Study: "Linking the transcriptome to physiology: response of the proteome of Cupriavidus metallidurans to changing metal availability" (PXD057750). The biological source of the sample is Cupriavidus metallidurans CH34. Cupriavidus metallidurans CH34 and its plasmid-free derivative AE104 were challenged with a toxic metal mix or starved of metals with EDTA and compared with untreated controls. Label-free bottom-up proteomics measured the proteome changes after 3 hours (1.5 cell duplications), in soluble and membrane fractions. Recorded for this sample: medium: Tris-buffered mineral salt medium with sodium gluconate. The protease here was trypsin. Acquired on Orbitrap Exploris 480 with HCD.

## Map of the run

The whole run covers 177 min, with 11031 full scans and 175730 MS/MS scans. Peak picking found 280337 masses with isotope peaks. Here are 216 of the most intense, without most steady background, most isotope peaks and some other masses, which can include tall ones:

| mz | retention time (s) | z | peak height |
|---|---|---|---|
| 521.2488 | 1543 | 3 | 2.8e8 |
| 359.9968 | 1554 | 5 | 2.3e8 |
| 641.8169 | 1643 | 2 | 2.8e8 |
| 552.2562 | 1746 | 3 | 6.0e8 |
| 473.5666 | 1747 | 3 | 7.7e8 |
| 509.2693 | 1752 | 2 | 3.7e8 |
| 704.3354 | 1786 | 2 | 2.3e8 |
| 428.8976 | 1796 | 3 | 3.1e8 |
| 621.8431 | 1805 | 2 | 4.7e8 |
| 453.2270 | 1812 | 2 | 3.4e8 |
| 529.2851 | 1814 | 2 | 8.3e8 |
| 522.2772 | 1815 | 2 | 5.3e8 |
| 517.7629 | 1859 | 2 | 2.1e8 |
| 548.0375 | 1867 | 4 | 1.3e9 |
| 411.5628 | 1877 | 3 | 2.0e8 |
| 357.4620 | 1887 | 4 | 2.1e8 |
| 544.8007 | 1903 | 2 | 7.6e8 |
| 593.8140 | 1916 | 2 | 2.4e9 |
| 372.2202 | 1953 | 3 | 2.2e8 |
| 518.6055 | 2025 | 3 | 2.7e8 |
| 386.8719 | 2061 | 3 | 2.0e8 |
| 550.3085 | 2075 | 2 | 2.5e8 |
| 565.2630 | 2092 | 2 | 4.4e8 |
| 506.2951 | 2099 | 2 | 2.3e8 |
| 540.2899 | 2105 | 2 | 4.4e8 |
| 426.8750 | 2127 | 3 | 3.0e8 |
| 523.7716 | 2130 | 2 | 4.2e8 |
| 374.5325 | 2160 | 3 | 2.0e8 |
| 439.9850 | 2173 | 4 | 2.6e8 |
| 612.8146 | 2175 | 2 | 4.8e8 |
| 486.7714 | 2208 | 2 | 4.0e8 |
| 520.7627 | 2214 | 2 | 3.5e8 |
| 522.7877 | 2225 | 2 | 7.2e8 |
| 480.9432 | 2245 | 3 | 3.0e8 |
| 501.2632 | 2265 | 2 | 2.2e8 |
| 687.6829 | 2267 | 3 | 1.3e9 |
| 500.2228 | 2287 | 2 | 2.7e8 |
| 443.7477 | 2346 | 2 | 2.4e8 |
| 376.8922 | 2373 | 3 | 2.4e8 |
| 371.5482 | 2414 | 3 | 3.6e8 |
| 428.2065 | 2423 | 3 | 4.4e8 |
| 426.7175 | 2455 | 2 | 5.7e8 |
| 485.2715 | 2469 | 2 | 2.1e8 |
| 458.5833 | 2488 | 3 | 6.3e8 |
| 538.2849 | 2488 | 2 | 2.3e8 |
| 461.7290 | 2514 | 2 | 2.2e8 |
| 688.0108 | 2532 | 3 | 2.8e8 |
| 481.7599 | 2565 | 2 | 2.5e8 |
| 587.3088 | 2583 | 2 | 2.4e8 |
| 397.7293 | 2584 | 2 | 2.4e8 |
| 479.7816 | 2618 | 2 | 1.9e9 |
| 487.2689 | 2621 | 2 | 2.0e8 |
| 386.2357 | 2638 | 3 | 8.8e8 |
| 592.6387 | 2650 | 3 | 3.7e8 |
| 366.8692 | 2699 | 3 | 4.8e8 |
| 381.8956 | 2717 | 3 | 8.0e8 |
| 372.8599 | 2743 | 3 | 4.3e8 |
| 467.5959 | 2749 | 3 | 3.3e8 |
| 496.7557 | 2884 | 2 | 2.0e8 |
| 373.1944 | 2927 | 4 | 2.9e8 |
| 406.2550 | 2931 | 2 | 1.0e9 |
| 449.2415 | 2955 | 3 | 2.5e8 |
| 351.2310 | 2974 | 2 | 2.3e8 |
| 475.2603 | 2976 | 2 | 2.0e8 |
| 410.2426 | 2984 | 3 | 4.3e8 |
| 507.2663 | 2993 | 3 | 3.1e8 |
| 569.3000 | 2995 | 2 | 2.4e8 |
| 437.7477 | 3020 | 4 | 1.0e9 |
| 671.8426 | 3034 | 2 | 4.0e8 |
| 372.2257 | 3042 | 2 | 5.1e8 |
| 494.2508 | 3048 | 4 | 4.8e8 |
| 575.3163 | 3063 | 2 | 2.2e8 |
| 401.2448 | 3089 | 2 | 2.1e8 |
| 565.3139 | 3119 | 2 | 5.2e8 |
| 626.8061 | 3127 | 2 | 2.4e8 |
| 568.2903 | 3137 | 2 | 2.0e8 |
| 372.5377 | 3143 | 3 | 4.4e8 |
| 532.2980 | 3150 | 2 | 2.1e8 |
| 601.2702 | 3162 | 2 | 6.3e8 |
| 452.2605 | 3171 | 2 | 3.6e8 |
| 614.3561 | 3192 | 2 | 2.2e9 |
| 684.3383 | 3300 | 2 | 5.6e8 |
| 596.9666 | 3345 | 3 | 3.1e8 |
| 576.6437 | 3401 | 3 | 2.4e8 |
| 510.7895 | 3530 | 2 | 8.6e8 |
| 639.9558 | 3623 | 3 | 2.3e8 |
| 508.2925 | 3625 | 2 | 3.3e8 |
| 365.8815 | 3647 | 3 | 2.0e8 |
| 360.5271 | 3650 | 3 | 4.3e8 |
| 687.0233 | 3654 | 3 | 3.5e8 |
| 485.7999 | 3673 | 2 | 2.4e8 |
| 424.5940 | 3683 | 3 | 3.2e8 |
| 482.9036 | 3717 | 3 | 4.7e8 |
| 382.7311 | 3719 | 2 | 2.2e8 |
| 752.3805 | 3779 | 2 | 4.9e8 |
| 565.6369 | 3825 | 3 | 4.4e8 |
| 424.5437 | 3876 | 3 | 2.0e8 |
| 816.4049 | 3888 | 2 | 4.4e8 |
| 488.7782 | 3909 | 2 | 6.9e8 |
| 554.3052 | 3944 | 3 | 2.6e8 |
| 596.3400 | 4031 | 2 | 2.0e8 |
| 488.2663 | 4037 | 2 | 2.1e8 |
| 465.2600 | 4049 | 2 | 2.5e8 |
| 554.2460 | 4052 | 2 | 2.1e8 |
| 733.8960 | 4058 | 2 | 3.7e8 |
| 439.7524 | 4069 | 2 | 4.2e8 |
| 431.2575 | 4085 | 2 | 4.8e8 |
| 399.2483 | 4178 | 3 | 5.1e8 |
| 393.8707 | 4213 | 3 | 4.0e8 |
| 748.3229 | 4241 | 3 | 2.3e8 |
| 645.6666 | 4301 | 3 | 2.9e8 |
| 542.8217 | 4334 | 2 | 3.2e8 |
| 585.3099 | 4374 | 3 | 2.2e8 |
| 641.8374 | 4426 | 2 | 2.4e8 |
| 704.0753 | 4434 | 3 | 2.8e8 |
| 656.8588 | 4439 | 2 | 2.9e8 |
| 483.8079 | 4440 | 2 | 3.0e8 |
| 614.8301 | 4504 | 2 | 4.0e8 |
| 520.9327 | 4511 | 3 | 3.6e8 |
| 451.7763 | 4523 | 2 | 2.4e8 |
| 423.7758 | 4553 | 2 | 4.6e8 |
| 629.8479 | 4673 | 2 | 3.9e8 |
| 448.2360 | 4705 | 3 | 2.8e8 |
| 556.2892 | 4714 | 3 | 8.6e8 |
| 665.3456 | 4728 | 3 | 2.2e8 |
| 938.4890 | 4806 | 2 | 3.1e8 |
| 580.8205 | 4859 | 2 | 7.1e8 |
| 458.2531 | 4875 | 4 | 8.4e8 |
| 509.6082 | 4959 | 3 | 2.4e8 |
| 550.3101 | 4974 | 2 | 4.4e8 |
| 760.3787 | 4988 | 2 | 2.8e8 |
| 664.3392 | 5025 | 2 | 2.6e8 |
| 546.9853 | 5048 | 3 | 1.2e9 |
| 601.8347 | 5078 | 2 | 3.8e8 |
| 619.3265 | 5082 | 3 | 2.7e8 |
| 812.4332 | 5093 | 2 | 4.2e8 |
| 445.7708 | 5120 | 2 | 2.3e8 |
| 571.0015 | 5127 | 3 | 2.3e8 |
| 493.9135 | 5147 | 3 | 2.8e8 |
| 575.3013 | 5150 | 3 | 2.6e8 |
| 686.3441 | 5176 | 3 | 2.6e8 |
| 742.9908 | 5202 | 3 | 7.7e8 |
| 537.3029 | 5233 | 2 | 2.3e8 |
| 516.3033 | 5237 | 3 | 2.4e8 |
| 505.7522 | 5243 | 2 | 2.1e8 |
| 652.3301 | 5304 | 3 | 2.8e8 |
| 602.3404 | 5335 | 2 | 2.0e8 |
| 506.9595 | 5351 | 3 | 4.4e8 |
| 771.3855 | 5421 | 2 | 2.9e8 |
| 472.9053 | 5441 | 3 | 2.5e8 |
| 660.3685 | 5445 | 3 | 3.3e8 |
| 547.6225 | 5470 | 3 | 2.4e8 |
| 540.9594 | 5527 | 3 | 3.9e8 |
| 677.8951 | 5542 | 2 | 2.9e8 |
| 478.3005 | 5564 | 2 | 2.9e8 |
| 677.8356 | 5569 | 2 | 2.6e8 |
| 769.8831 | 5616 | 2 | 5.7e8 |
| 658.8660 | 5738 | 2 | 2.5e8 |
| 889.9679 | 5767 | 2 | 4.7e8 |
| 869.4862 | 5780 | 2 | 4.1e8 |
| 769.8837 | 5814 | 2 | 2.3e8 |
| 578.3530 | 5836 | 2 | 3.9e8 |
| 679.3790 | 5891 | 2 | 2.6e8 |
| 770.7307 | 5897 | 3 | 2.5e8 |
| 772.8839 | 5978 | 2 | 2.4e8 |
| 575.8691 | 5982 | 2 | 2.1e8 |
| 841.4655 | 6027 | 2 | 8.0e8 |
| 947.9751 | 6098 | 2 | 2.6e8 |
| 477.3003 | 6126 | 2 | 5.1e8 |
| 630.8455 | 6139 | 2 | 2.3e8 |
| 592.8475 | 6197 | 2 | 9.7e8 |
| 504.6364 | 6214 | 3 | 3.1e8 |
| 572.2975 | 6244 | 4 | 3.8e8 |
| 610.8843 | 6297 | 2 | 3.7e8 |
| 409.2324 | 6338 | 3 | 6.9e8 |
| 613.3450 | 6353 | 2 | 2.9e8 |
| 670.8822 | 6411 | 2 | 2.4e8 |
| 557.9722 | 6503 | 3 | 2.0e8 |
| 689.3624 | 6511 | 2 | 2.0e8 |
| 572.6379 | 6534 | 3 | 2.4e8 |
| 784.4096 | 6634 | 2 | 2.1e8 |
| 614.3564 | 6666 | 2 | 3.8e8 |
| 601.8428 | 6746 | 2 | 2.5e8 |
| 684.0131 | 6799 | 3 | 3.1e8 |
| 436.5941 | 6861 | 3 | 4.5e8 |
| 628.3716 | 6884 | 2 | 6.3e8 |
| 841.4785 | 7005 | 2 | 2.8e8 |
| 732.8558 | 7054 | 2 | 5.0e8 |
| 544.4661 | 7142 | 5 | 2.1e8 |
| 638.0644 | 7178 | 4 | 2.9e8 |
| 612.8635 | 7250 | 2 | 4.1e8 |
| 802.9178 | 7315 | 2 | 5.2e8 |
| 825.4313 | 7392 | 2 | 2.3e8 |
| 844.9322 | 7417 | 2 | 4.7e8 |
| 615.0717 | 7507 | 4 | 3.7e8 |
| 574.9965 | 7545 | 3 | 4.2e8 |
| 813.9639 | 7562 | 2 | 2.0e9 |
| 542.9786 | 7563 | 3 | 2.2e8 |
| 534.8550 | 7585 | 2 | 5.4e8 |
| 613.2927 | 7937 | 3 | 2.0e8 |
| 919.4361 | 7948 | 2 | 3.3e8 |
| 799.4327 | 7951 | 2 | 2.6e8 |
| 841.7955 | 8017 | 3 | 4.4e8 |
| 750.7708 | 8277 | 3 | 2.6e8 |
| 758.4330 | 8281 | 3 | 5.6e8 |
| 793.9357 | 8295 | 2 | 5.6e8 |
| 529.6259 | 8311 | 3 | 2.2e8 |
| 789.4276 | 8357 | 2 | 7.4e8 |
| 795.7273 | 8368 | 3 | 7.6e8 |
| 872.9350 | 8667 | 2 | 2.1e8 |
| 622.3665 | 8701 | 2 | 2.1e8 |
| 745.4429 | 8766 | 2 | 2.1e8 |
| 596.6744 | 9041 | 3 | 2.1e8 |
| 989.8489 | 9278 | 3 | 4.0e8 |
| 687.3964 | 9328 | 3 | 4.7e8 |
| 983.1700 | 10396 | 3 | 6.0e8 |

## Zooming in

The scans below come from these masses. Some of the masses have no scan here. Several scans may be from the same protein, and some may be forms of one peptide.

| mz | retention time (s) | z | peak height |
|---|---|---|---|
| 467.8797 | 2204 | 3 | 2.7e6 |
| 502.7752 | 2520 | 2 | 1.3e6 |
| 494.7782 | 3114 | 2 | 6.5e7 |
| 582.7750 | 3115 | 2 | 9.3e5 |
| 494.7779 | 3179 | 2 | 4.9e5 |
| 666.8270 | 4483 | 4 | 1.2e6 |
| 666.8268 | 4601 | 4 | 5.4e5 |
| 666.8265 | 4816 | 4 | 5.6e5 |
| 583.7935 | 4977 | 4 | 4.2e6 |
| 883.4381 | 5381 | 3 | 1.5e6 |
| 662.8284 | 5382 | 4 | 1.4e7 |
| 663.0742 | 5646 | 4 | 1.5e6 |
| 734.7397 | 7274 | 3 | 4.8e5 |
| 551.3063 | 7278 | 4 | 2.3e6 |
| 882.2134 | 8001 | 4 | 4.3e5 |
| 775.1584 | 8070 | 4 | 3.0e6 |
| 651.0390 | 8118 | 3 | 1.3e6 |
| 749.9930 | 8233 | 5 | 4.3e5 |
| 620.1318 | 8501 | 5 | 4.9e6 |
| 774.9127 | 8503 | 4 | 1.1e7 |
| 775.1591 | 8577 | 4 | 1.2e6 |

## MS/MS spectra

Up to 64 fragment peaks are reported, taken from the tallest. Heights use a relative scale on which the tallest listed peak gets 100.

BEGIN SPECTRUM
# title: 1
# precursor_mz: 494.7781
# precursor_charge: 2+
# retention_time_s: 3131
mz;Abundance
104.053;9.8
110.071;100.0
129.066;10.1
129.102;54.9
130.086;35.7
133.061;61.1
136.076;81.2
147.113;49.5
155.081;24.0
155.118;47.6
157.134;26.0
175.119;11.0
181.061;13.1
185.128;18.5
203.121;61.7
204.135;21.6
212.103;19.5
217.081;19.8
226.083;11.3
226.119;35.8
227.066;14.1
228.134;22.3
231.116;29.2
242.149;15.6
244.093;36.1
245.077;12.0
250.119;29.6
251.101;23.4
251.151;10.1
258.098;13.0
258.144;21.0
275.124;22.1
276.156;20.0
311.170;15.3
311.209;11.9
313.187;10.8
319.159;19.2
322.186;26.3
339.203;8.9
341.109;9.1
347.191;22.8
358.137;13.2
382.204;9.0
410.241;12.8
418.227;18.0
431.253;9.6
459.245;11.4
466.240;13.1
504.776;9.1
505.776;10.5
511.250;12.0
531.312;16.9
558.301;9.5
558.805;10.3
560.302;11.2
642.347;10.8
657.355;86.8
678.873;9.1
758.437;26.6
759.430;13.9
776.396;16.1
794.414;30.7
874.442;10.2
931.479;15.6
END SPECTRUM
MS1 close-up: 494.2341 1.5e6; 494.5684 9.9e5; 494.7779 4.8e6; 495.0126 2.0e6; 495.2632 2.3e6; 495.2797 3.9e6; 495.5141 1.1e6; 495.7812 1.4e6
Assignment: VMVQIVDGK 99%
From: ABC-type transporter, periplasmic component (Rmet_3513, Q1LHJ1)
Assignments: 104.05 [imm(M)], 129.10 [y1-H2O], 130.09 [y1-NH3], 147.11 [y1], 203.12 [a2], 204.14 [y2], 231.12 [b2], 319.16 [y3], 418.23 [y4], 531.31 [y5], 642.35 [y6-NH3], 758.44 [y7]
Probable second peptide in the scan: DQNYPGAIAIHHPNVAEK (4+, m/z 494.25): 244.09 [b2], 276.16 [y2], 347.19 [y3], 358.14 [b3], 560.30 [y5], 657.36 [y6], 794.41 [y7], 931.48 [y8]

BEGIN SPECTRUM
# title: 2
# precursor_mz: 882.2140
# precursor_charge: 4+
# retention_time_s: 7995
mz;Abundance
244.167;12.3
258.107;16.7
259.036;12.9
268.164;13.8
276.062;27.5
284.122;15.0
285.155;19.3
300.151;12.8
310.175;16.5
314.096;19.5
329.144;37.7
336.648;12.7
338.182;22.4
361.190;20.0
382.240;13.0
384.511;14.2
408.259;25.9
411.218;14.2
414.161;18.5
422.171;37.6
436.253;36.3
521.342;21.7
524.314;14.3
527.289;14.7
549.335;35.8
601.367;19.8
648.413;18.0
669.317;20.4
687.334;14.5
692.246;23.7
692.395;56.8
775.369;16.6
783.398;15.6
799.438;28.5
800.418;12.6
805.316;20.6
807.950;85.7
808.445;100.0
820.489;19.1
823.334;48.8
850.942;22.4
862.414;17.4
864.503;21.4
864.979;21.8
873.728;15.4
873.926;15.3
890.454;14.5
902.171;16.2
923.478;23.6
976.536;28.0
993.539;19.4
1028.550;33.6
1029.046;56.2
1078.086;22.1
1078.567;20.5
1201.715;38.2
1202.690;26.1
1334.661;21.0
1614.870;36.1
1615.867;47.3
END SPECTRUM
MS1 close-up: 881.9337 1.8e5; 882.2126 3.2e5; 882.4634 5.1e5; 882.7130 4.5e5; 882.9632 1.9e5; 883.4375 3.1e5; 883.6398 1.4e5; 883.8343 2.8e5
Assignment: DC(cam)EGTFLPAGPLLVAEQLPDSNPVK(cam)KPALTYK 35%; none of these 65%
From: ABC-type transporter, periplasmic component (Rmet_3513, Q1LHJ1), if the peptide is right
Assignments: 268.16 [int. GPL], 276.06 [b2], 310.18 [y2], 329.14 [int. AEQ], 382.24 [int. PVK(cam)], 411.22 [y3], 414.16 [int. PDSN], 436.25 [int. PAGPL], 524.31 [y4], 549.34 [int. PAGPLL], 601.37 [y10++], 692.25 [b6-H2O], 692.40 [y6], 799.44 [y14-NH3++], 805.32 [b7-H2O], 807.95 [y14++], 808.45 [y14++ iso1], 820.49 [y7], 823.33 [b7], 864.50 [y15++], 1028.55 [y18++], 1029.05 [y18++ iso1], 1078.09 [y19++], 1201.72 [y10], 1614.87 [y14], 1615.87 [y14 iso1]

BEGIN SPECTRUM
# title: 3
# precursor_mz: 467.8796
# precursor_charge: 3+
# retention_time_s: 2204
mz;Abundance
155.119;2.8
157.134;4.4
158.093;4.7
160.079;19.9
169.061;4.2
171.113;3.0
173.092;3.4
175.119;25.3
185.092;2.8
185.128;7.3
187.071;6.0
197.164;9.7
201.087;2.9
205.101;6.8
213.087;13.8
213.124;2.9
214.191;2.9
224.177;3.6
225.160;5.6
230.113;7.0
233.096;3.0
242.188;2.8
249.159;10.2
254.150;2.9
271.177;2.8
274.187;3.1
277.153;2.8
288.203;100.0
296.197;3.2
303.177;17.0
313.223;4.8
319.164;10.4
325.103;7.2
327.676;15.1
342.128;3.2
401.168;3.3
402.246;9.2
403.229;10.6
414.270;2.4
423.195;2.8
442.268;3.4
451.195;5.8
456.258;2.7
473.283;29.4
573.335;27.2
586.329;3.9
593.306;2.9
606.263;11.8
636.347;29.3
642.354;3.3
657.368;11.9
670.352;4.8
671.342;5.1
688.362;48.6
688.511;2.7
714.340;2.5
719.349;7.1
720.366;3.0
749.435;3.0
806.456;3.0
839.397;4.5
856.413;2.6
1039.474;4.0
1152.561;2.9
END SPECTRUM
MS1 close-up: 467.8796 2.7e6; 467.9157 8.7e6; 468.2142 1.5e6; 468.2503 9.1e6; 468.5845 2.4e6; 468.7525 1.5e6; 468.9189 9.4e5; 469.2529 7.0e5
Assignment: MTPTDHLGMDQR 80%; none of these 20%
From: ABC-type transporter, periplasmic component (Rmet_3513, Q1LHJ1), if the peptide is right
Assignments: 158.09 [y1-NH3], 175.12 [y1], 205.10 [a2], 233.10 [b2], 303.18 [y2], 606.26 [y5], 719.35 [y6], 856.41 [y7]

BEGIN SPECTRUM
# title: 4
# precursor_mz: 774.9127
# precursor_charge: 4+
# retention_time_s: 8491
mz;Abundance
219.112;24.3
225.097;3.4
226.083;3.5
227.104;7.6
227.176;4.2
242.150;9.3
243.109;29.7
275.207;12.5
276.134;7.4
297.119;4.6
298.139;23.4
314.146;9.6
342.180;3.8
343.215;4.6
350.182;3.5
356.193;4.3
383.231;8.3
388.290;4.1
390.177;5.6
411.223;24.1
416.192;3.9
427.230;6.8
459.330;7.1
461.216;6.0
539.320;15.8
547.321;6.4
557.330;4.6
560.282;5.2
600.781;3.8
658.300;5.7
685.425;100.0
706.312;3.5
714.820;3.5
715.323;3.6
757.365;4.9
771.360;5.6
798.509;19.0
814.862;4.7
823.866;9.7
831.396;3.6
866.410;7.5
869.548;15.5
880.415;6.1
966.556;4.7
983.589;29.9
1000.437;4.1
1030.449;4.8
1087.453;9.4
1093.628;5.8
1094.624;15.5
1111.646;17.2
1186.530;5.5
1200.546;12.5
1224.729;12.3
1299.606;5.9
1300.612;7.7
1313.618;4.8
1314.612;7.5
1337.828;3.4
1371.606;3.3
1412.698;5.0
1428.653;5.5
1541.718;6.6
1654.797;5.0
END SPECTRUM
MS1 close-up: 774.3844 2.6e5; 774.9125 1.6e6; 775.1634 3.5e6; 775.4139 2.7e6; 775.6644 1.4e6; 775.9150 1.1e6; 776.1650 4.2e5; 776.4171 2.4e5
Assignment: AFGGQVSTFGGHAWDAGLLLQNAIPEALKK 99%
From: ABC-type transporter, periplasmic component (Rmet_3513, Q1LHJ1)
Assignments: 219.11 [b2], 227.10 [int. PE], 227.18 [int. LL], 242.15 [int. LQ], 243.11 [int. QN], 275.21 [y2], 276.13 [b3], 298.14 [int. PEA], 314.15 [int. QNA], 342.18 [int. GGQV], 343.22 [y6++], 356.19 [int. LQN], 388.29 [y3], 390.18 [int. FGGQ], 411.22 [int. AIPE], 427.23 [int. LQNA], 459.33 [y4], 461.22 [b5], 539.32 [int. PEALK], 547.32 [y10-H2O++], 560.28 [b6], 600.78 [b13-NH3++], 685.43 [y6], 798.51 [y7], 814.86 [b17-H2O++], 823.87 [b17++], 869.55 [y8], 880.42 [b18++], 966.56 [y9-NH3], 983.59 [y9], 1093.63 [y10-H2O], 1094.62 [y10-NH3], 1111.65 [y10], 1200.55 [b13-NH3], 1224.73 [y11], 1337.83 [y12]

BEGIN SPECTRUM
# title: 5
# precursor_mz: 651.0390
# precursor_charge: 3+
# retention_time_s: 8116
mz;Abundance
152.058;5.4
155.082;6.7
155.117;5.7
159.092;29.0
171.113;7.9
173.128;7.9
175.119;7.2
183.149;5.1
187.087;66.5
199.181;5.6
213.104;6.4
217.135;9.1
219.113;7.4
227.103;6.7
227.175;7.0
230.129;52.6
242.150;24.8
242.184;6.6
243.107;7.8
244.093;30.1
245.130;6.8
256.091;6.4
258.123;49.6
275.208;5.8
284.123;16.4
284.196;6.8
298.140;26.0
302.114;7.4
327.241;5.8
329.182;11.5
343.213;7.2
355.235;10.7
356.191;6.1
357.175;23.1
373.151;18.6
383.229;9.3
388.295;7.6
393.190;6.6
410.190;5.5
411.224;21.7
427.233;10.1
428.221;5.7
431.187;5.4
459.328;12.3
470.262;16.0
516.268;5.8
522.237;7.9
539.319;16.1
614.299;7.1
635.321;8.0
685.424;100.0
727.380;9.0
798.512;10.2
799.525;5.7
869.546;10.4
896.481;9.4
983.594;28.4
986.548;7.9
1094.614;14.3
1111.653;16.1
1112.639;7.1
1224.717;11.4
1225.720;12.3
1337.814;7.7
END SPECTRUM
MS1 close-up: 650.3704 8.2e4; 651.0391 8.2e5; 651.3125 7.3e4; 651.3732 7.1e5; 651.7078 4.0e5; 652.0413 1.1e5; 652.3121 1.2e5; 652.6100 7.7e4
Against scan 4, this peptide measures about 1145.53 Da lighter. Shared peaks include that scan's y6, y6++, y7, y8, y9, y10, y11 and y12.
Assignment: AWDAGLLLQNAIPEALKK 99%
From: ABC-type transporter, periplasmic component (Rmet_3513, Q1LHJ1)
Assignments: 159.09 [imm(W)], 171.11 [int. GL], 199.18 [int. LL-CO], 227.10 [int. PE], 227.18 [int. LL], 230.13 [a2], 242.15 [int. LQ], 243.11 [int. QN], 244.09 [int. DAG], 258.12 [b2], 275.21 [y2], 284.20 [int. GLL], 298.14 [int. PEA], 302.11 [int. WD], 343.21 [y6++], 355.24 [int. LLQ], 356.19 [int. LQN], 357.18 [int. DAGL], 373.15 [b3], 388.30 [y3], 411.22 [int. AIPE], 427.23 [int. LQNA], 459.33 [y4], 539.32 [int. PEALK], 614.30 [b6], 685.42 [y6], 727.38 [b7], 798.51 [y7], 869.55 [y8], 983.59 [y9], 1094.61 [y10-NH3], 1111.65 [y10], 1224.72 [y11], 1225.72 [y11 iso1], 1337.81 [y12]

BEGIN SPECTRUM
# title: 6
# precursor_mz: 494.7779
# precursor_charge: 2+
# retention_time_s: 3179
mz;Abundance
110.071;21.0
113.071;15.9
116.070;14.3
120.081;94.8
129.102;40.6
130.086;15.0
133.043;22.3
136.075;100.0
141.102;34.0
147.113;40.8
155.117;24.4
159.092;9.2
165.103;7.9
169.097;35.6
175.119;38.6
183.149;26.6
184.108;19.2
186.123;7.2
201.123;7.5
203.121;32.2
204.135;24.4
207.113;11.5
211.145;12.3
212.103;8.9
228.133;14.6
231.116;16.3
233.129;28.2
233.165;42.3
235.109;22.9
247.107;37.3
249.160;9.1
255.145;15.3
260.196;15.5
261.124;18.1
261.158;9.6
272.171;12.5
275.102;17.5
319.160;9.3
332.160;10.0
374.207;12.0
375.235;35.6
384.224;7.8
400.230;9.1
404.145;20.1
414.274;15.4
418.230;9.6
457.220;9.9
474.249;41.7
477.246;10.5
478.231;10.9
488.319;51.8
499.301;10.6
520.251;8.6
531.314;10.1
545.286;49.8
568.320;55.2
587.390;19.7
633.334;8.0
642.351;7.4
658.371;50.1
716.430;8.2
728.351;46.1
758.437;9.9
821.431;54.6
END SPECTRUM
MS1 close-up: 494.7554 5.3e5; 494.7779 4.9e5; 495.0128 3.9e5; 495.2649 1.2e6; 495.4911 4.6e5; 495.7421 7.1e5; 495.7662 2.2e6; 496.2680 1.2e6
The same precursor as scan 1. Recurring here: scan 1's b2, y1, y2, y3, y4, y5 and y7.
Assignment: VMVQIVDGK 90%
From: ABC-type transporter, periplasmic component (Rmet_3513, Q1LHJ1)
Assignments: 129.10 [y1-H2O], 130.09 [y1-NH3], 147.11 [y1], 186.12 [y2-H2O], 203.12 [a2], 204.14 [y2], 231.12 [b2], 319.16 [y3], 418.23 [y4], 531.31 [y5], 642.35 [y6-NH3], 758.44 [y7]
Probable second peptide in the scan: APYLAPMAR (2+, m/z 495.27): 169.10 [b2], 175.12 [y1], 332.16 [b3], 474.25 [y4], 545.29 [y5], 658.37 [y6], 821.43 [y7]

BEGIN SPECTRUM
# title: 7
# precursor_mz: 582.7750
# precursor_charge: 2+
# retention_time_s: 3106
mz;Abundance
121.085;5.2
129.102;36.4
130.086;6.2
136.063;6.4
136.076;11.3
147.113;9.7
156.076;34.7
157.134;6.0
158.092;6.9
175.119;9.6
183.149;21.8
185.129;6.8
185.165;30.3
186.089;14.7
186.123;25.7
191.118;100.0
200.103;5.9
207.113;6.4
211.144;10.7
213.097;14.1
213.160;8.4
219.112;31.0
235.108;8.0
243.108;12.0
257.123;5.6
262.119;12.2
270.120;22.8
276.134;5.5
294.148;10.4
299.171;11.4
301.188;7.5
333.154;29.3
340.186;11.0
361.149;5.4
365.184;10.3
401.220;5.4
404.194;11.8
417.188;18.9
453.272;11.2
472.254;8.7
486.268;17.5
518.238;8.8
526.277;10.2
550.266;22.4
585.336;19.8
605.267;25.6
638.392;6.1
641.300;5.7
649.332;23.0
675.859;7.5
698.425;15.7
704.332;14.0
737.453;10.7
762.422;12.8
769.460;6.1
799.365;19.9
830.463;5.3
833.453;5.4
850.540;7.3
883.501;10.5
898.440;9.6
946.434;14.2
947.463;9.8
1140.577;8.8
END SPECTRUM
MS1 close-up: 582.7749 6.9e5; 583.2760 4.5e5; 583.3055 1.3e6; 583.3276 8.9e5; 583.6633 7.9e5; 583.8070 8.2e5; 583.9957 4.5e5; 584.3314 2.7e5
Assignment: AFGGQVSTFGGH 99%
From: ABC-type transporter, periplasmic component (Rmet_3513, Q1LHJ1)
Assignments: 156.08 [y1], 191.12 [a2], 213.10 [y2], 219.11 [b2], 243.11 [int. GGQ], 262.12 [int. FGG], 270.12 [y3], 276.13 [b3], 333.15 [b4], 417.19 [y4], 518.24 [y5], 605.27 [y6], 704.33 [y7], 946.43 [y10]

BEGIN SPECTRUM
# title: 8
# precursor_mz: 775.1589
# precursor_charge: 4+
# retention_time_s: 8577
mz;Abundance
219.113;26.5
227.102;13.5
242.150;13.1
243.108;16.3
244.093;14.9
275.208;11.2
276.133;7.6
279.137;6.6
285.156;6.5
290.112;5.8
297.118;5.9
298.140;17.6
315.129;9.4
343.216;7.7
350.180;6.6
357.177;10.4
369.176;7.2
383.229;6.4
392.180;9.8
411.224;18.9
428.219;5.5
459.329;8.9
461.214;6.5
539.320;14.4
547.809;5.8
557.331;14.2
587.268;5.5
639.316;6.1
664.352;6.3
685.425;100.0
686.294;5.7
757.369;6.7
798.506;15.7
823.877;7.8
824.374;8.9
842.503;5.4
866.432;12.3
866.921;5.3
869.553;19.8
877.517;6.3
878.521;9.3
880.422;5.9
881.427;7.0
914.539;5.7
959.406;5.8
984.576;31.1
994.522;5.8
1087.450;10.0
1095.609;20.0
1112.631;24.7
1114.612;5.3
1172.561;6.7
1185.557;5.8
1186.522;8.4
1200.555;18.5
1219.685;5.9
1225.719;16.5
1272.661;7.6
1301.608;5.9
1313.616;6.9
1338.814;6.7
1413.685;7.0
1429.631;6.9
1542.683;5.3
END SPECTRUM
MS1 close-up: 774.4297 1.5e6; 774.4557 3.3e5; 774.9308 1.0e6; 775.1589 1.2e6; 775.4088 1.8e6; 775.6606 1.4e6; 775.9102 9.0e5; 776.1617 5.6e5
Relative to scan 4, the neutral mass is about 0.98 Da heavier. The peaks in common include that scan's b17++, b18++, y2, y4, y6, y6++, y7 and y8. Shifted by that mass: scan 4's y9 to 984.58, y10 to 1112.63, y11 to 1225.72, y12 to 1338.81.
Assignment: AFGGQVSTFGGHAWDAGLLLQN(deam)AIPEALKK 90%
From: ABC-type transporter, periplasmic component (Rmet_3513, Q1LHJ1)
Assignments: 219.11 [b2], 227.10 [int. PE], 242.15 [int. LQ], 243.11 [int. GGQ], 244.09 [int. QN(deam)], 275.21 [y2], 276.13 [b3], 285.16 [int. GQV], 298.14 [int. PEA], 315.13 [int. QN(deam)A], 343.22 [y6++], 357.18 [int. LQN(deam)], 411.22 [int. AIPE], 459.33 [y4], 461.21 [b5], 539.32 [int. PEALK], 547.81 [y10-H2O++], 685.43 [y6], 798.51 [y7], 823.88 [b17++], 824.37 [b17++ iso1], 869.55 [y8], 880.42 [b18++], 984.58 [y9], 1095.61 [y10-NH3], 1112.63 [y10], 1200.56 [b13-NH3], 1225.72 [y11], 1338.81 [y12]

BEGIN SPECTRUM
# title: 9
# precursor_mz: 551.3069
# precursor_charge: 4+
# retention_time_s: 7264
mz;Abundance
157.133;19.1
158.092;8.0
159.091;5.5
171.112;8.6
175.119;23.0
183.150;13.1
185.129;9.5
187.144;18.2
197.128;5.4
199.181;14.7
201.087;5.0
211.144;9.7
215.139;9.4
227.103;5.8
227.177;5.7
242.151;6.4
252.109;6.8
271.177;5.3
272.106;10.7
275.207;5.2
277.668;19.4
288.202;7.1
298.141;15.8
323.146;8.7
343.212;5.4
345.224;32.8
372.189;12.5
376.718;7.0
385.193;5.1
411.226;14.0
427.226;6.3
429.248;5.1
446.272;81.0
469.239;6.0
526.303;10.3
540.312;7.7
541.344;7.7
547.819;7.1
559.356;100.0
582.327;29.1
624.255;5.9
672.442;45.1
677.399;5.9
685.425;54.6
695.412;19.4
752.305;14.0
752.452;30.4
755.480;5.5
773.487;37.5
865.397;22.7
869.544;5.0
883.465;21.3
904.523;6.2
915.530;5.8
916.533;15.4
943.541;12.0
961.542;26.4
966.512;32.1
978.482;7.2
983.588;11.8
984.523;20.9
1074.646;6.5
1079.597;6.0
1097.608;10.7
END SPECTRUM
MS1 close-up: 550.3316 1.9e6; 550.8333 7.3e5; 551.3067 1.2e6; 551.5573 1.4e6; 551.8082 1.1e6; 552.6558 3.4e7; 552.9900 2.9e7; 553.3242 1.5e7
Compared with scan 5, this peptide measures about 251.10 Da heavier. The peaks in common include that scan's y2, y6, y6++, y8 and y9. Shifted by that mass: scan 5's b3 to 624.26 (b6 here), b6 to 865.40 (b9 here), b7 to 978.48 (b10 here).
Assignment: GGHAWDAGLLLQNAIPEALKK 99%
From: ABC-type transporter, periplasmic component (Rmet_3513, Q1LHJ1)
Assignments: 159.09 [imm(W)], 252.11 [b3], 275.21 [y2], 323.15 [b4], 343.21 [y6++], 547.82 [y10-NH3++], 624.26 [b6], 685.43 [y6], 752.31 [b8], 865.40 [b9], 869.54 [y8], 978.48 [b10], 983.59 [y9]

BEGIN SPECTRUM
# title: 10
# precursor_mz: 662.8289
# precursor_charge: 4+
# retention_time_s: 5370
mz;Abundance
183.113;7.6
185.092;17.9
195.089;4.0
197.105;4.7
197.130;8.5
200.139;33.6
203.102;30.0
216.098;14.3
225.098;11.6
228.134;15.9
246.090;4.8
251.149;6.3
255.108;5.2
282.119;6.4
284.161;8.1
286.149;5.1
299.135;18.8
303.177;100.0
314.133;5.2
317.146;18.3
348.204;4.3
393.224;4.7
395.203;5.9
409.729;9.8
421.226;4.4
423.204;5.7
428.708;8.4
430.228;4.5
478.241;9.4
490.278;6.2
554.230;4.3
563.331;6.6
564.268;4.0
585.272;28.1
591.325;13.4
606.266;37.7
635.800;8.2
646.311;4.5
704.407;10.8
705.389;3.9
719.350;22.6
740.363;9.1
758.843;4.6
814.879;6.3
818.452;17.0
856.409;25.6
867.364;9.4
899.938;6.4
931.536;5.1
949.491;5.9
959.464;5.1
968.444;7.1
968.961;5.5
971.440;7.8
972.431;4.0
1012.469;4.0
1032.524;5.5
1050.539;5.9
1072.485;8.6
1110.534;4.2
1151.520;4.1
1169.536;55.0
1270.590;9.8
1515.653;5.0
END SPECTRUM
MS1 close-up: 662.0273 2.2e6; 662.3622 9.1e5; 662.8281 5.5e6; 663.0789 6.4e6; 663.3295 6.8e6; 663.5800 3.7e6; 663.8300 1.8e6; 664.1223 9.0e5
Assignment: TTNLPVSHGIINMTPTDHLGMDQR 99%
From: ABC-type transporter, periplasmic component (Rmet_3513, Q1LHJ1)
Assignments: 185.09 [b2-H2O], 195.09 [int. HG], 197.11 [int. SH-CO], 197.13 [int. PV], 200.14 [int. NL-CO], 203.10 [b2], 216.10 [int. TN], 225.10 [int. SH], 228.13 [int. NL], 246.09 [int. NM], 251.15 [int. HL], 282.12 [int. SHG], 284.16 [int. PVS], 286.15 [y2-NH3], 299.14 [b3-H2O], 303.18 [y2], 314.13 [int. PTD], 317.15 [b3], 395.20 [int. SHGI], 428.71 [y7++], 430.23 [b4], 478.24 [int. PVSHG], 585.27 [y10++], 591.33 [int. PVSHGI], 606.27 [y5], 635.80 [y11++], 719.35 [y6], 740.36 [y20+++], 814.88 [y14++], 856.41 [y7], 899.94 [y16++], 959.46 [y17-H2O++], 971.44 [y8], 1050.54 [b20++], 1072.49 [y9], 1151.52 [y10-H2O], 1169.54 [y10], 1270.59 [y11]

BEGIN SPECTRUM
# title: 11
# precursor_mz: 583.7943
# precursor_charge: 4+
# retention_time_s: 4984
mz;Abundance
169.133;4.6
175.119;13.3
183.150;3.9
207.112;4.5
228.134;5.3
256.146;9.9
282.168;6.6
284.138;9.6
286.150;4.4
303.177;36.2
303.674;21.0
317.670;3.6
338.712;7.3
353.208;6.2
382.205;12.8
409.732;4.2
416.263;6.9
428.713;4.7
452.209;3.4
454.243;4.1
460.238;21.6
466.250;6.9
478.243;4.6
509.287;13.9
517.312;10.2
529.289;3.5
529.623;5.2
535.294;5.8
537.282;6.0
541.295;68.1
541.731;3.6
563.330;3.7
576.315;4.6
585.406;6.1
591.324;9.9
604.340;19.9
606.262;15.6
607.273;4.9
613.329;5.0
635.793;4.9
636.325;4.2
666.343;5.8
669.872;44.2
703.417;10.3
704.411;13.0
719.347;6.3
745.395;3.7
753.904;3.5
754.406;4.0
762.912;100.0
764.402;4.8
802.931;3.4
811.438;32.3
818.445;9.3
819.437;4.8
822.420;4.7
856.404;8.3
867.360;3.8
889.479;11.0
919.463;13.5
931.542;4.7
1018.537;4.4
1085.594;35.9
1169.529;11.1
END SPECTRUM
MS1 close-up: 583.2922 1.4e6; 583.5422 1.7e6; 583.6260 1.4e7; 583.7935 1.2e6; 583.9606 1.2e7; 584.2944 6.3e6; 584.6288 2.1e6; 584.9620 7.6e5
Compared with scan 10, the neutral mass is about 316.14 Da lighter. Recurring here: that scan's y2, y5, y6, y7, y7++, y10 and y11++.
Assignment: LPVSHGIINMTPTDHLGMDQR 98%
From: ABC-type transporter, periplasmic component (Rmet_3513, Q1LHJ1)
Assignments: 175.12 [y1], 183.15 [a2], 286.15 [y2-NH3], 303.18 [y2], 428.71 [y7++], 563.33 [a6], 591.32 [b6], 606.26 [y5], 635.79 [y11++], 704.41 [b7], 719.35 [y6], 856.40 [y7], 931.54 [b9], 1169.53 [y10]

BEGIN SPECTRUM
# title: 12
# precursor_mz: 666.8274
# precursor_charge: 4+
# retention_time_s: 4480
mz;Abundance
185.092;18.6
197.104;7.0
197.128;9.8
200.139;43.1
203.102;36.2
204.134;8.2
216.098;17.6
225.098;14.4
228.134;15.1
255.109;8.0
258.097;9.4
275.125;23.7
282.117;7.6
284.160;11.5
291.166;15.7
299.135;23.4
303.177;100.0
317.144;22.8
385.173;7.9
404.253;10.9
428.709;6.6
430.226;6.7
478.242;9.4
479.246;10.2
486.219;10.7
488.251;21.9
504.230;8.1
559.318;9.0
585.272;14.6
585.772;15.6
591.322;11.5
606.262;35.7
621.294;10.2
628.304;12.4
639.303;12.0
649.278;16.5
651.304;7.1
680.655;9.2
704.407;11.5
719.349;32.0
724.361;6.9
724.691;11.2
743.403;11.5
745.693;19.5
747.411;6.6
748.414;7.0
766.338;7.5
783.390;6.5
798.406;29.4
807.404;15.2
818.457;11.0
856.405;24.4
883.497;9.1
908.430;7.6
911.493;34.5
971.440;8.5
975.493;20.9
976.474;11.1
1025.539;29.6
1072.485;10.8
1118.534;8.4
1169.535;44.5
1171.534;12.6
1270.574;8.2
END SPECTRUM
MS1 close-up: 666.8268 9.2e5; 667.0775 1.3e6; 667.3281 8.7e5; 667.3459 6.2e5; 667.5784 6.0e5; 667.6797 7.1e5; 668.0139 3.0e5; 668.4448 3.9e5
Compared with scan 10, this peptide measures about 15.99 Da heavier. Shared peaks include scan 10's y6, y7, y7++, y8, y9, y10, y10++ and y11. Moved by the same mass, divided by the ion's charge: scan 10's y20+++ to 745.69.
Assignment: TTNLPVSHGIINM(ox)TPTDHLGMDQR 99%
From: ABC-type transporter, periplasmic component (Rmet_3513, Q1LHJ1)
Assignments: 185.09 [b2-H2O], 197.10 [int. SH-CO], 197.13 [int. PV], 200.14 [int. NL-CO], 203.10 [b2], 216.10 [int. TN], 225.10 [int. SH], 228.13 [int. NL], 275.13 [y4++], 282.12 [int. SHG], 284.16 [int. PVS], 299.14 [b3-H2O], 303.18 [y2], 317.14 [b3], 428.71 [y7++], 430.23 [b4], 478.24 [int. PVSHG], 486.22 [y8++], 488.25 [int. IINM(ox)], 585.27 [y10++], 585.77 [y10++ iso1], 591.32 [int. PVSHGI], 606.26 [y5], 621.29 [int. PTDHLG], 651.30 [y17+++], 719.35 [y6], 745.69 [y20+++], 766.34 [y13++], 783.39 [y21+++], 856.41 [y7], 971.44 [y8], 976.47 [y17++], 1072.49 [y9], 1169.54 [y10], 1270.57 [y11]
Probable second peptide in the scan: AIRDGDLGLNPATM(ox)GDVIR (3+, m/z 667.35): 559.32 [y5], 628.30 [b6], 798.41 [b8], 807.40 [y7], 911.49 [b9], 975.49 [y9], 1025.54 [b10]

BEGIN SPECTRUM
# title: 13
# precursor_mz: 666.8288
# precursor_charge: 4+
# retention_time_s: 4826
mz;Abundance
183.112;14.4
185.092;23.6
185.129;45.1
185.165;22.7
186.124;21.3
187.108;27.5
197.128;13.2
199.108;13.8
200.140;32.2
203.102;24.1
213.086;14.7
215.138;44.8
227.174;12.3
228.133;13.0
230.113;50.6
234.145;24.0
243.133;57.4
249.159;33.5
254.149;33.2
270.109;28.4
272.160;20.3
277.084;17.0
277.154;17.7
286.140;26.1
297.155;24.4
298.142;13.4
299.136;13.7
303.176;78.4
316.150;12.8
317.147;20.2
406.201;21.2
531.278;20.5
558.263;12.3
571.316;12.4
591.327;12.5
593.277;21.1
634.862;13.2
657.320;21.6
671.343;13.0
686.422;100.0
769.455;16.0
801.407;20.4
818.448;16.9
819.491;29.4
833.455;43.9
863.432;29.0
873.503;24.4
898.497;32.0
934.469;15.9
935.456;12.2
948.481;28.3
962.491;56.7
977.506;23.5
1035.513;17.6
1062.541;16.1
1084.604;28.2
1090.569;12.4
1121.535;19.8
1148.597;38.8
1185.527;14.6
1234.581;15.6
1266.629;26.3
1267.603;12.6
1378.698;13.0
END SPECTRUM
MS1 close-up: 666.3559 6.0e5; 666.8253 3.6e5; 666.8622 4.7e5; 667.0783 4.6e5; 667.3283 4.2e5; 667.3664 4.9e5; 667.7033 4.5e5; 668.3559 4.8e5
Same precursor as scan 12, but 6 min later. A modification may sit on another residue here, which would move the fragments between the two sites. The peaks in common include that scan's b2, b3 and y2.
Assignment: TTNLPVSHGIINMTPTDHLGM(ox)DQR 60%; none of these 40%
From: ABC-type transporter, periplasmic component (Rmet_3513, Q1LHJ1), if the peptide is right
Assignments: 185.09 [b2-H2O], 203.10 [b2], 299.14 [b3-H2O], 303.18 [y2], 317.15 [b3], 558.26 [y5-CH4SO], 593.28 [y10++], 671.34 [y6-CH4SO], 1121.54 [y10-CH4SO], 1185.53 [y10], 1378.70 [b13]

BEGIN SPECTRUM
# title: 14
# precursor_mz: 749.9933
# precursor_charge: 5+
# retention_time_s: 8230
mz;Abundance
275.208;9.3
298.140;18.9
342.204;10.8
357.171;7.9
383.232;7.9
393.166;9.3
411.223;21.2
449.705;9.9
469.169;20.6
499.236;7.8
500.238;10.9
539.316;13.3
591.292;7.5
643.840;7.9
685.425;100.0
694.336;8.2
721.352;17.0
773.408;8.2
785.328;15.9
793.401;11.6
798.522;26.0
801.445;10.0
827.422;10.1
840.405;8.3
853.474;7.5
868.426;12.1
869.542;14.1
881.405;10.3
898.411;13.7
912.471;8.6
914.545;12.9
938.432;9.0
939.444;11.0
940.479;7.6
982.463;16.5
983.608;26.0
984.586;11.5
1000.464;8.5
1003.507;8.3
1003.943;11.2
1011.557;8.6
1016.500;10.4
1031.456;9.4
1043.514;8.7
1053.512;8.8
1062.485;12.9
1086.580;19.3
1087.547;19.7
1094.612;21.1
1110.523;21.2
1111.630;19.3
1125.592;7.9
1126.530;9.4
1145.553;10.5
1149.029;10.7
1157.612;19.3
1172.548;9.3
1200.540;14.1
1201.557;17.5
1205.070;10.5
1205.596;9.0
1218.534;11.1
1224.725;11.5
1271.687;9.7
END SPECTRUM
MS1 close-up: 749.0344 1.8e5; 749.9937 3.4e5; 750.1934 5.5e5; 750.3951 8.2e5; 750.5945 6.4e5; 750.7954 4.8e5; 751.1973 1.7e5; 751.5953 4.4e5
Assignment: TAYEK(cam)AFGGQVSTFGGHAWDAGLLLQNAIPEALKK 25%; (cam)-TAYEKAFGGQVSTFGGHAWDAGLLLQNAIPEALKK 15%; none of these 60%
The site of the modification is ambiguous.
From: ABC-type transporter, periplasmic component (Rmet_3513, Q1LHJ1), if the peptide is right
Assignments for the first candidate: 275.21 [y2], 298.14 [int. PEA], 411.22 [int. AIPE], 539.32 [int. PEALK], 685.43 [y6], 721.35 [b6], 798.52 [y7], 868.43 [b7], 869.54 [y8], 898.41 [b17++], 982.46 [b9], 983.61 [y9], 1053.51 [b30+++], 1094.61 [y10-NH3], 1110.52 [b10], 1111.63 [y10], 1205.07 [b23++], 1224.73 [y11]

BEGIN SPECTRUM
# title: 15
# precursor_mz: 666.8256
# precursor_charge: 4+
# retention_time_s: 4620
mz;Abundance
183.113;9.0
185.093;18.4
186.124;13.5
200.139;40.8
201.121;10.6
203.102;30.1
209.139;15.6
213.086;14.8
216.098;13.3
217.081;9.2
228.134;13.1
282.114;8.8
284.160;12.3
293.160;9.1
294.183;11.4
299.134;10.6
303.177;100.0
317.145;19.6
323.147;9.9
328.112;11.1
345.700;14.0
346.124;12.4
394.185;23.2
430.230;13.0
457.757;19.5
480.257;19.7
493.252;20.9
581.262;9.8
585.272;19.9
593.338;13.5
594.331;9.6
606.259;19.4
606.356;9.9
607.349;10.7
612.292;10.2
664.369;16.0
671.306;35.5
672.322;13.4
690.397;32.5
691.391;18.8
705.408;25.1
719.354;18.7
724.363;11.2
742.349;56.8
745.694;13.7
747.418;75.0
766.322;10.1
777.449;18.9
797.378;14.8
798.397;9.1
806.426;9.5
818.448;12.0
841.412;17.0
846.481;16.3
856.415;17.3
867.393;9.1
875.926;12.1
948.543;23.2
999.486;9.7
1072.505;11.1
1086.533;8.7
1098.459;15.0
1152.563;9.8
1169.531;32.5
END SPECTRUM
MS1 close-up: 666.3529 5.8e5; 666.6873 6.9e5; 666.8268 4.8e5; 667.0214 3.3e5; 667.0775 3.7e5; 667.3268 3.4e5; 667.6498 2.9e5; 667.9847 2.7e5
The same precursor as scan 12, but 2 min later. Recurring here: scan 12's y2, y5, y6, y7, y10, y10++, y13++ and y20+++.
Assignment: TTNLPVSHGIINM(ox)TPTDHLGMDQR 90%
From: ABC-type transporter, periplasmic component (Rmet_3513, Q1LHJ1)
Assignments: 185.09 [b2-H2O], 203.10 [b2], 284.16 [int. PVS], 299.13 [b3-H2O], 303.18 [y2], 317.15 [b3], 430.23 [b4], 585.27 [y10++], 606.26 [y5], 719.35 [y6], 745.69 [y20+++], 766.32 [y13++], 856.42 [y7], 1169.53 [y10]

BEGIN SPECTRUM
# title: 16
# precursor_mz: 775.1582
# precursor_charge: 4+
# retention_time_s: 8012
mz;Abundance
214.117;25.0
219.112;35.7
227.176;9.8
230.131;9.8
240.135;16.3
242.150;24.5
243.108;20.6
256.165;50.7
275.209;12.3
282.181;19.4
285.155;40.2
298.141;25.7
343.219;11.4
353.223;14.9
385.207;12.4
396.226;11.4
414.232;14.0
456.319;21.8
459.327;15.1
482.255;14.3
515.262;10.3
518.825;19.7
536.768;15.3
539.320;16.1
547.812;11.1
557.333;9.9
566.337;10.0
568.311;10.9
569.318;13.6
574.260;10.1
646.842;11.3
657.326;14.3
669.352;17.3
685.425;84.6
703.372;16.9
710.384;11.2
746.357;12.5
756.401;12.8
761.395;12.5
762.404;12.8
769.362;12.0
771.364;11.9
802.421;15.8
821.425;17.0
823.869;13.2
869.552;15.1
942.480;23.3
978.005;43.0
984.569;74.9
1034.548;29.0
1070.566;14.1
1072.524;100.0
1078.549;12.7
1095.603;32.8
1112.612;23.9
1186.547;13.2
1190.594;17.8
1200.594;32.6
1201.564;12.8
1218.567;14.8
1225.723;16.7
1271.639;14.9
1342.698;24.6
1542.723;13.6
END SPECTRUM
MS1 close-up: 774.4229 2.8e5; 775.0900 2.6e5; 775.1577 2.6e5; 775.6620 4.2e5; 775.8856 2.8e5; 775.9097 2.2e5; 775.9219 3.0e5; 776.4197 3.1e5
The same precursor as scan 8, but 9 min earlier. Shared peaks include scan 8's y2, y4, y6, y6++, y8, y9, y10 and y11.
Assignment: AFGGQVSTFGGHAWDAGLLLQN(deam)AIPEALKK 90%
From: ABC-type transporter, periplasmic component (Rmet_3513, Q1LHJ1)
Assignments: 219.11 [b2], 242.15 [int. AGL], 243.11 [int. GGQ], 275.21 [y2], 282.18 [int. AIP], 285.16 [int. GQV], 298.14 [int. PEA], 343.22 [y6++], 459.33 [y4], 539.32 [int. PEALK], 547.81 [y10-H2O++], 685.43 [y6], 823.87 [b17++], 869.55 [y8], 984.57 [y9], 1095.60 [y10-NH3], 1112.61 [y10], 1225.72 [y11]

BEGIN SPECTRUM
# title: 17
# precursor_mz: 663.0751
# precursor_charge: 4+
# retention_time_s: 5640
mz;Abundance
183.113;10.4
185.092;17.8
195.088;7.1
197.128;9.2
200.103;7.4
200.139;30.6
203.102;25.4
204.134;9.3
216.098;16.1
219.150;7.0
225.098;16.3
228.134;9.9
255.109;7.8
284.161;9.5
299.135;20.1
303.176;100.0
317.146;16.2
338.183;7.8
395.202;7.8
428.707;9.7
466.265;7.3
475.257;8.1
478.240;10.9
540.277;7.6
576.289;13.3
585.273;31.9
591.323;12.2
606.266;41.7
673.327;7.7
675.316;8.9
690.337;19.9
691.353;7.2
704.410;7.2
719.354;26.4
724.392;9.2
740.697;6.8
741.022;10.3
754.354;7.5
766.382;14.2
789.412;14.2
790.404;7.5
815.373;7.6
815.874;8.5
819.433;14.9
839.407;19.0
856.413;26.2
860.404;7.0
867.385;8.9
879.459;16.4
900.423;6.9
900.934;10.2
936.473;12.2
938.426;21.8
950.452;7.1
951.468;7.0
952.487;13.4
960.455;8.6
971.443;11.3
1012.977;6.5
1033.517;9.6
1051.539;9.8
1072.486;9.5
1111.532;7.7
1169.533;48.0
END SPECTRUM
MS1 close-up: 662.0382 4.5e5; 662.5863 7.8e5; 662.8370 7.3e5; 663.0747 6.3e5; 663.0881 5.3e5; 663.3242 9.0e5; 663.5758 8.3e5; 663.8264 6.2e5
Relative to scan 10, this peptide measures about 0.98 Da heavier. Recurring here: scan 10's y5, y6, y7, y7++, y8, y9, y10 and y10++. Moved by the same mass, divided by the ion's charge: that scan's y14++ to 815.37, y16++ to 900.42, y20+++ to 740.70.
Assignment: TTNLPVSHGIIN(deam)MTPTDHLGMDQR 95%
From: ABC-type transporter, periplasmic component (Rmet_3513, Q1LHJ1)
Assignments: 185.09 [b2-H2O], 195.09 [int. HG], 197.13 [int. PV], 200.14 [int. NL-CO], 203.10 [b2], 216.10 [int. TN], 225.10 [int. SH], 228.13 [int. NL], 284.16 [int. PVS], 299.14 [b3-H2O], 303.18 [y2], 317.15 [b3], 395.20 [int. SHGI], 428.71 [y7++], 478.24 [int. PVSHG], 585.27 [y10++], 591.32 [int. PVSHGI], 606.27 [y5], 675.32 [y18+++], 719.35 [y6], 740.70 [y20+++], 789.41 [b15++], 815.37 [y14++], 815.87 [y14++ iso1], 856.41 [y7], 900.42 [y16++], 960.46 [y17-NH3++], 971.44 [y8], 1072.49 [y9], 1169.53 [y10]

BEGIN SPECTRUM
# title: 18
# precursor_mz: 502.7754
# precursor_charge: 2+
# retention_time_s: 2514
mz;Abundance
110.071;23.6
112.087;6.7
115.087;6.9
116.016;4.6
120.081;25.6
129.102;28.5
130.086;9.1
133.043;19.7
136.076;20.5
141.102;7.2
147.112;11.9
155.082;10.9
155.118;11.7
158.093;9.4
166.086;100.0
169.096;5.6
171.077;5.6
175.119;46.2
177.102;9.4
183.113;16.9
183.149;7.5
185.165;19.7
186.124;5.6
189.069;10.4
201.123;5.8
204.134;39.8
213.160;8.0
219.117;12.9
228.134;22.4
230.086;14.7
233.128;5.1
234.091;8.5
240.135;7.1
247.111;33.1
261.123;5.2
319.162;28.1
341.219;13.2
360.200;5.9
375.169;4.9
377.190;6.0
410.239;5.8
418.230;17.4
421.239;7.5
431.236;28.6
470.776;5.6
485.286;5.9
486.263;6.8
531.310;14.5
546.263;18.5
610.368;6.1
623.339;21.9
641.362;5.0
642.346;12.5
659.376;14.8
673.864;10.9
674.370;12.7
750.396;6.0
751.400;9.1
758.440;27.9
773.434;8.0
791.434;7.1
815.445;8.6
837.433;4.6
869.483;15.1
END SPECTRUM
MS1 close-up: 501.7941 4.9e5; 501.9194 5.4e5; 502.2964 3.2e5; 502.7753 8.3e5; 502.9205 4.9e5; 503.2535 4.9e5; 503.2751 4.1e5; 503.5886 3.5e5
Relative to scan 1, this peptide measures about 15.99 Da heavier. Shared peaks include that scan's y1, y2, y3, y4, y5 and y7. Shifted by that mass: that scan's b2 to 247.11.
Assignment: VM(ox)VQIVDGK 99%
From: ABC-type transporter, periplasmic component (Rmet_3513, Q1LHJ1)
Assignments: 129.10 [y1-H2O], 130.09 [y1-NH3], 147.11 [y1], 183.11 [b2-CH4SO], 186.12 [y2-H2O], 204.13 [y2], 219.12 [a2], 247.11 [b2], 319.16 [y3], 341.22 [int. VQI], 375.17 [int. M(ox)VQ], 410.24 [b4-CH4SO], 418.23 [y4], 470.78 [p-CH4SO++], 531.31 [y5], 641.36 [y6-H2O], 642.35 [y6-NH3], 659.38 [y6], 758.44 [y7]

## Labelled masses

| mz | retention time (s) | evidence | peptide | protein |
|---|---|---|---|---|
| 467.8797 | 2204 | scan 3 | MTPTDHLGMDQR (uncertain) | ABC-type transporter, periplasmic component (Q1LHJ1), if the peptide is right |
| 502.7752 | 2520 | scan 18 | VM(ox)VQIVDGK | ABC-type transporter, periplasmic component (Q1LHJ1) |
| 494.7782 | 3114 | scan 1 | VMVQIVDGK | ABC-type transporter, periplasmic component (Q1LHJ1) |
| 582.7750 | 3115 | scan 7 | AFGGQVSTFGGH | ABC-type transporter, periplasmic component (Q1LHJ1) |
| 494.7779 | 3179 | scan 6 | VMVQIVDGK | ABC-type transporter, periplasmic component (Q1LHJ1) |
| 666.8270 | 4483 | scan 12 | TTNLPVSHGIINM(ox)TPTDHLGMDQR | ABC-type transporter, periplasmic component (Q1LHJ1) |
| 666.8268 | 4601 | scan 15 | TTNLPVSHGIINM(ox)TPTDHLGMDQR | ABC-type transporter, periplasmic component (Q1LHJ1) |
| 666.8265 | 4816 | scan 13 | TTNLPVSHGIINMTPTDHLGM(ox)DQR (uncertain) | ABC-type transporter, periplasmic component (Q1LHJ1), if the peptide is right |
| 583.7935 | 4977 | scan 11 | LPVSHGIINMTPTDHLGMDQR | ABC-type transporter, periplasmic component (Q1LHJ1) |
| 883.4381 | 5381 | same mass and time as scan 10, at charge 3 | TTNLPVSHGIINMTPTDHLGMDQR | ABC-type transporter, periplasmic component (Q1LHJ1) |
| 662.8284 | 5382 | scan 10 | TTNLPVSHGIINMTPTDHLGMDQR | ABC-type transporter, periplasmic component (Q1LHJ1) |
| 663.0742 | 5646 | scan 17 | TTNLPVSHGIIN(deam)MTPTDHLGMDQR | ABC-type transporter, periplasmic component (Q1LHJ1) |
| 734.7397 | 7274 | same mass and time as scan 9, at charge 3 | GGHAWDAGLLLQNAIPEALKK | ABC-type transporter, periplasmic component (Q1LHJ1) |
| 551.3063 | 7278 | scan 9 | GGHAWDAGLLLQNAIPEALKK | ABC-type transporter, periplasmic component (Q1LHJ1) |
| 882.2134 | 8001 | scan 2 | DC(cam)EGTFLPAGPLLVAEQLPDSNPVK(cam)KPALTYK (only a guess) | ABC-type transporter, periplasmic component (Q1LHJ1), if the peptide is right |
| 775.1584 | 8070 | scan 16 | AFGGQVSTFGGHAWDAGLLLQN(deam)AIPEALKK | ABC-type transporter, periplasmic component (Q1LHJ1) |
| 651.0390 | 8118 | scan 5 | AWDAGLLLQNAIPEALKK | ABC-type transporter, periplasmic component (Q1LHJ1) |
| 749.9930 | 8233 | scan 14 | TAYEK(cam)AFGGQVSTFGGHAWDAGLLLQNAIPEALKK (only a guess) | ABC-type transporter, periplasmic component (Q1LHJ1), if the peptide is right |
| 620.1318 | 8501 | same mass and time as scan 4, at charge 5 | AFGGQVSTFGGHAWDAGLLLQNAIPEALKK | ABC-type transporter, periplasmic component (Q1LHJ1) |
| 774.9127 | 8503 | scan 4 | AFGGQVSTFGGHAWDAGLLLQNAIPEALKK | ABC-type transporter, periplasmic component (Q1LHJ1) |
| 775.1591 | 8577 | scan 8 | AFGGQVSTFGGHAWDAGLLLQN(deam)AIPEALKK | ABC-type transporter, periplasmic component (Q1LHJ1) |

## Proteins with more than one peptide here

- Scans 1, 4, 5, 6, 7, 8, 9, 10, 11, 12, 15, 16, 17 and 18: 7 peptides of ABC-type transporter, periplasmic component (Rmet_3513, Q1LHJ1). These scans cover residues 295-324, 343-366 and 369-377 of its 382 residues. Scans 2, 3, 13 and 14 may belong here too.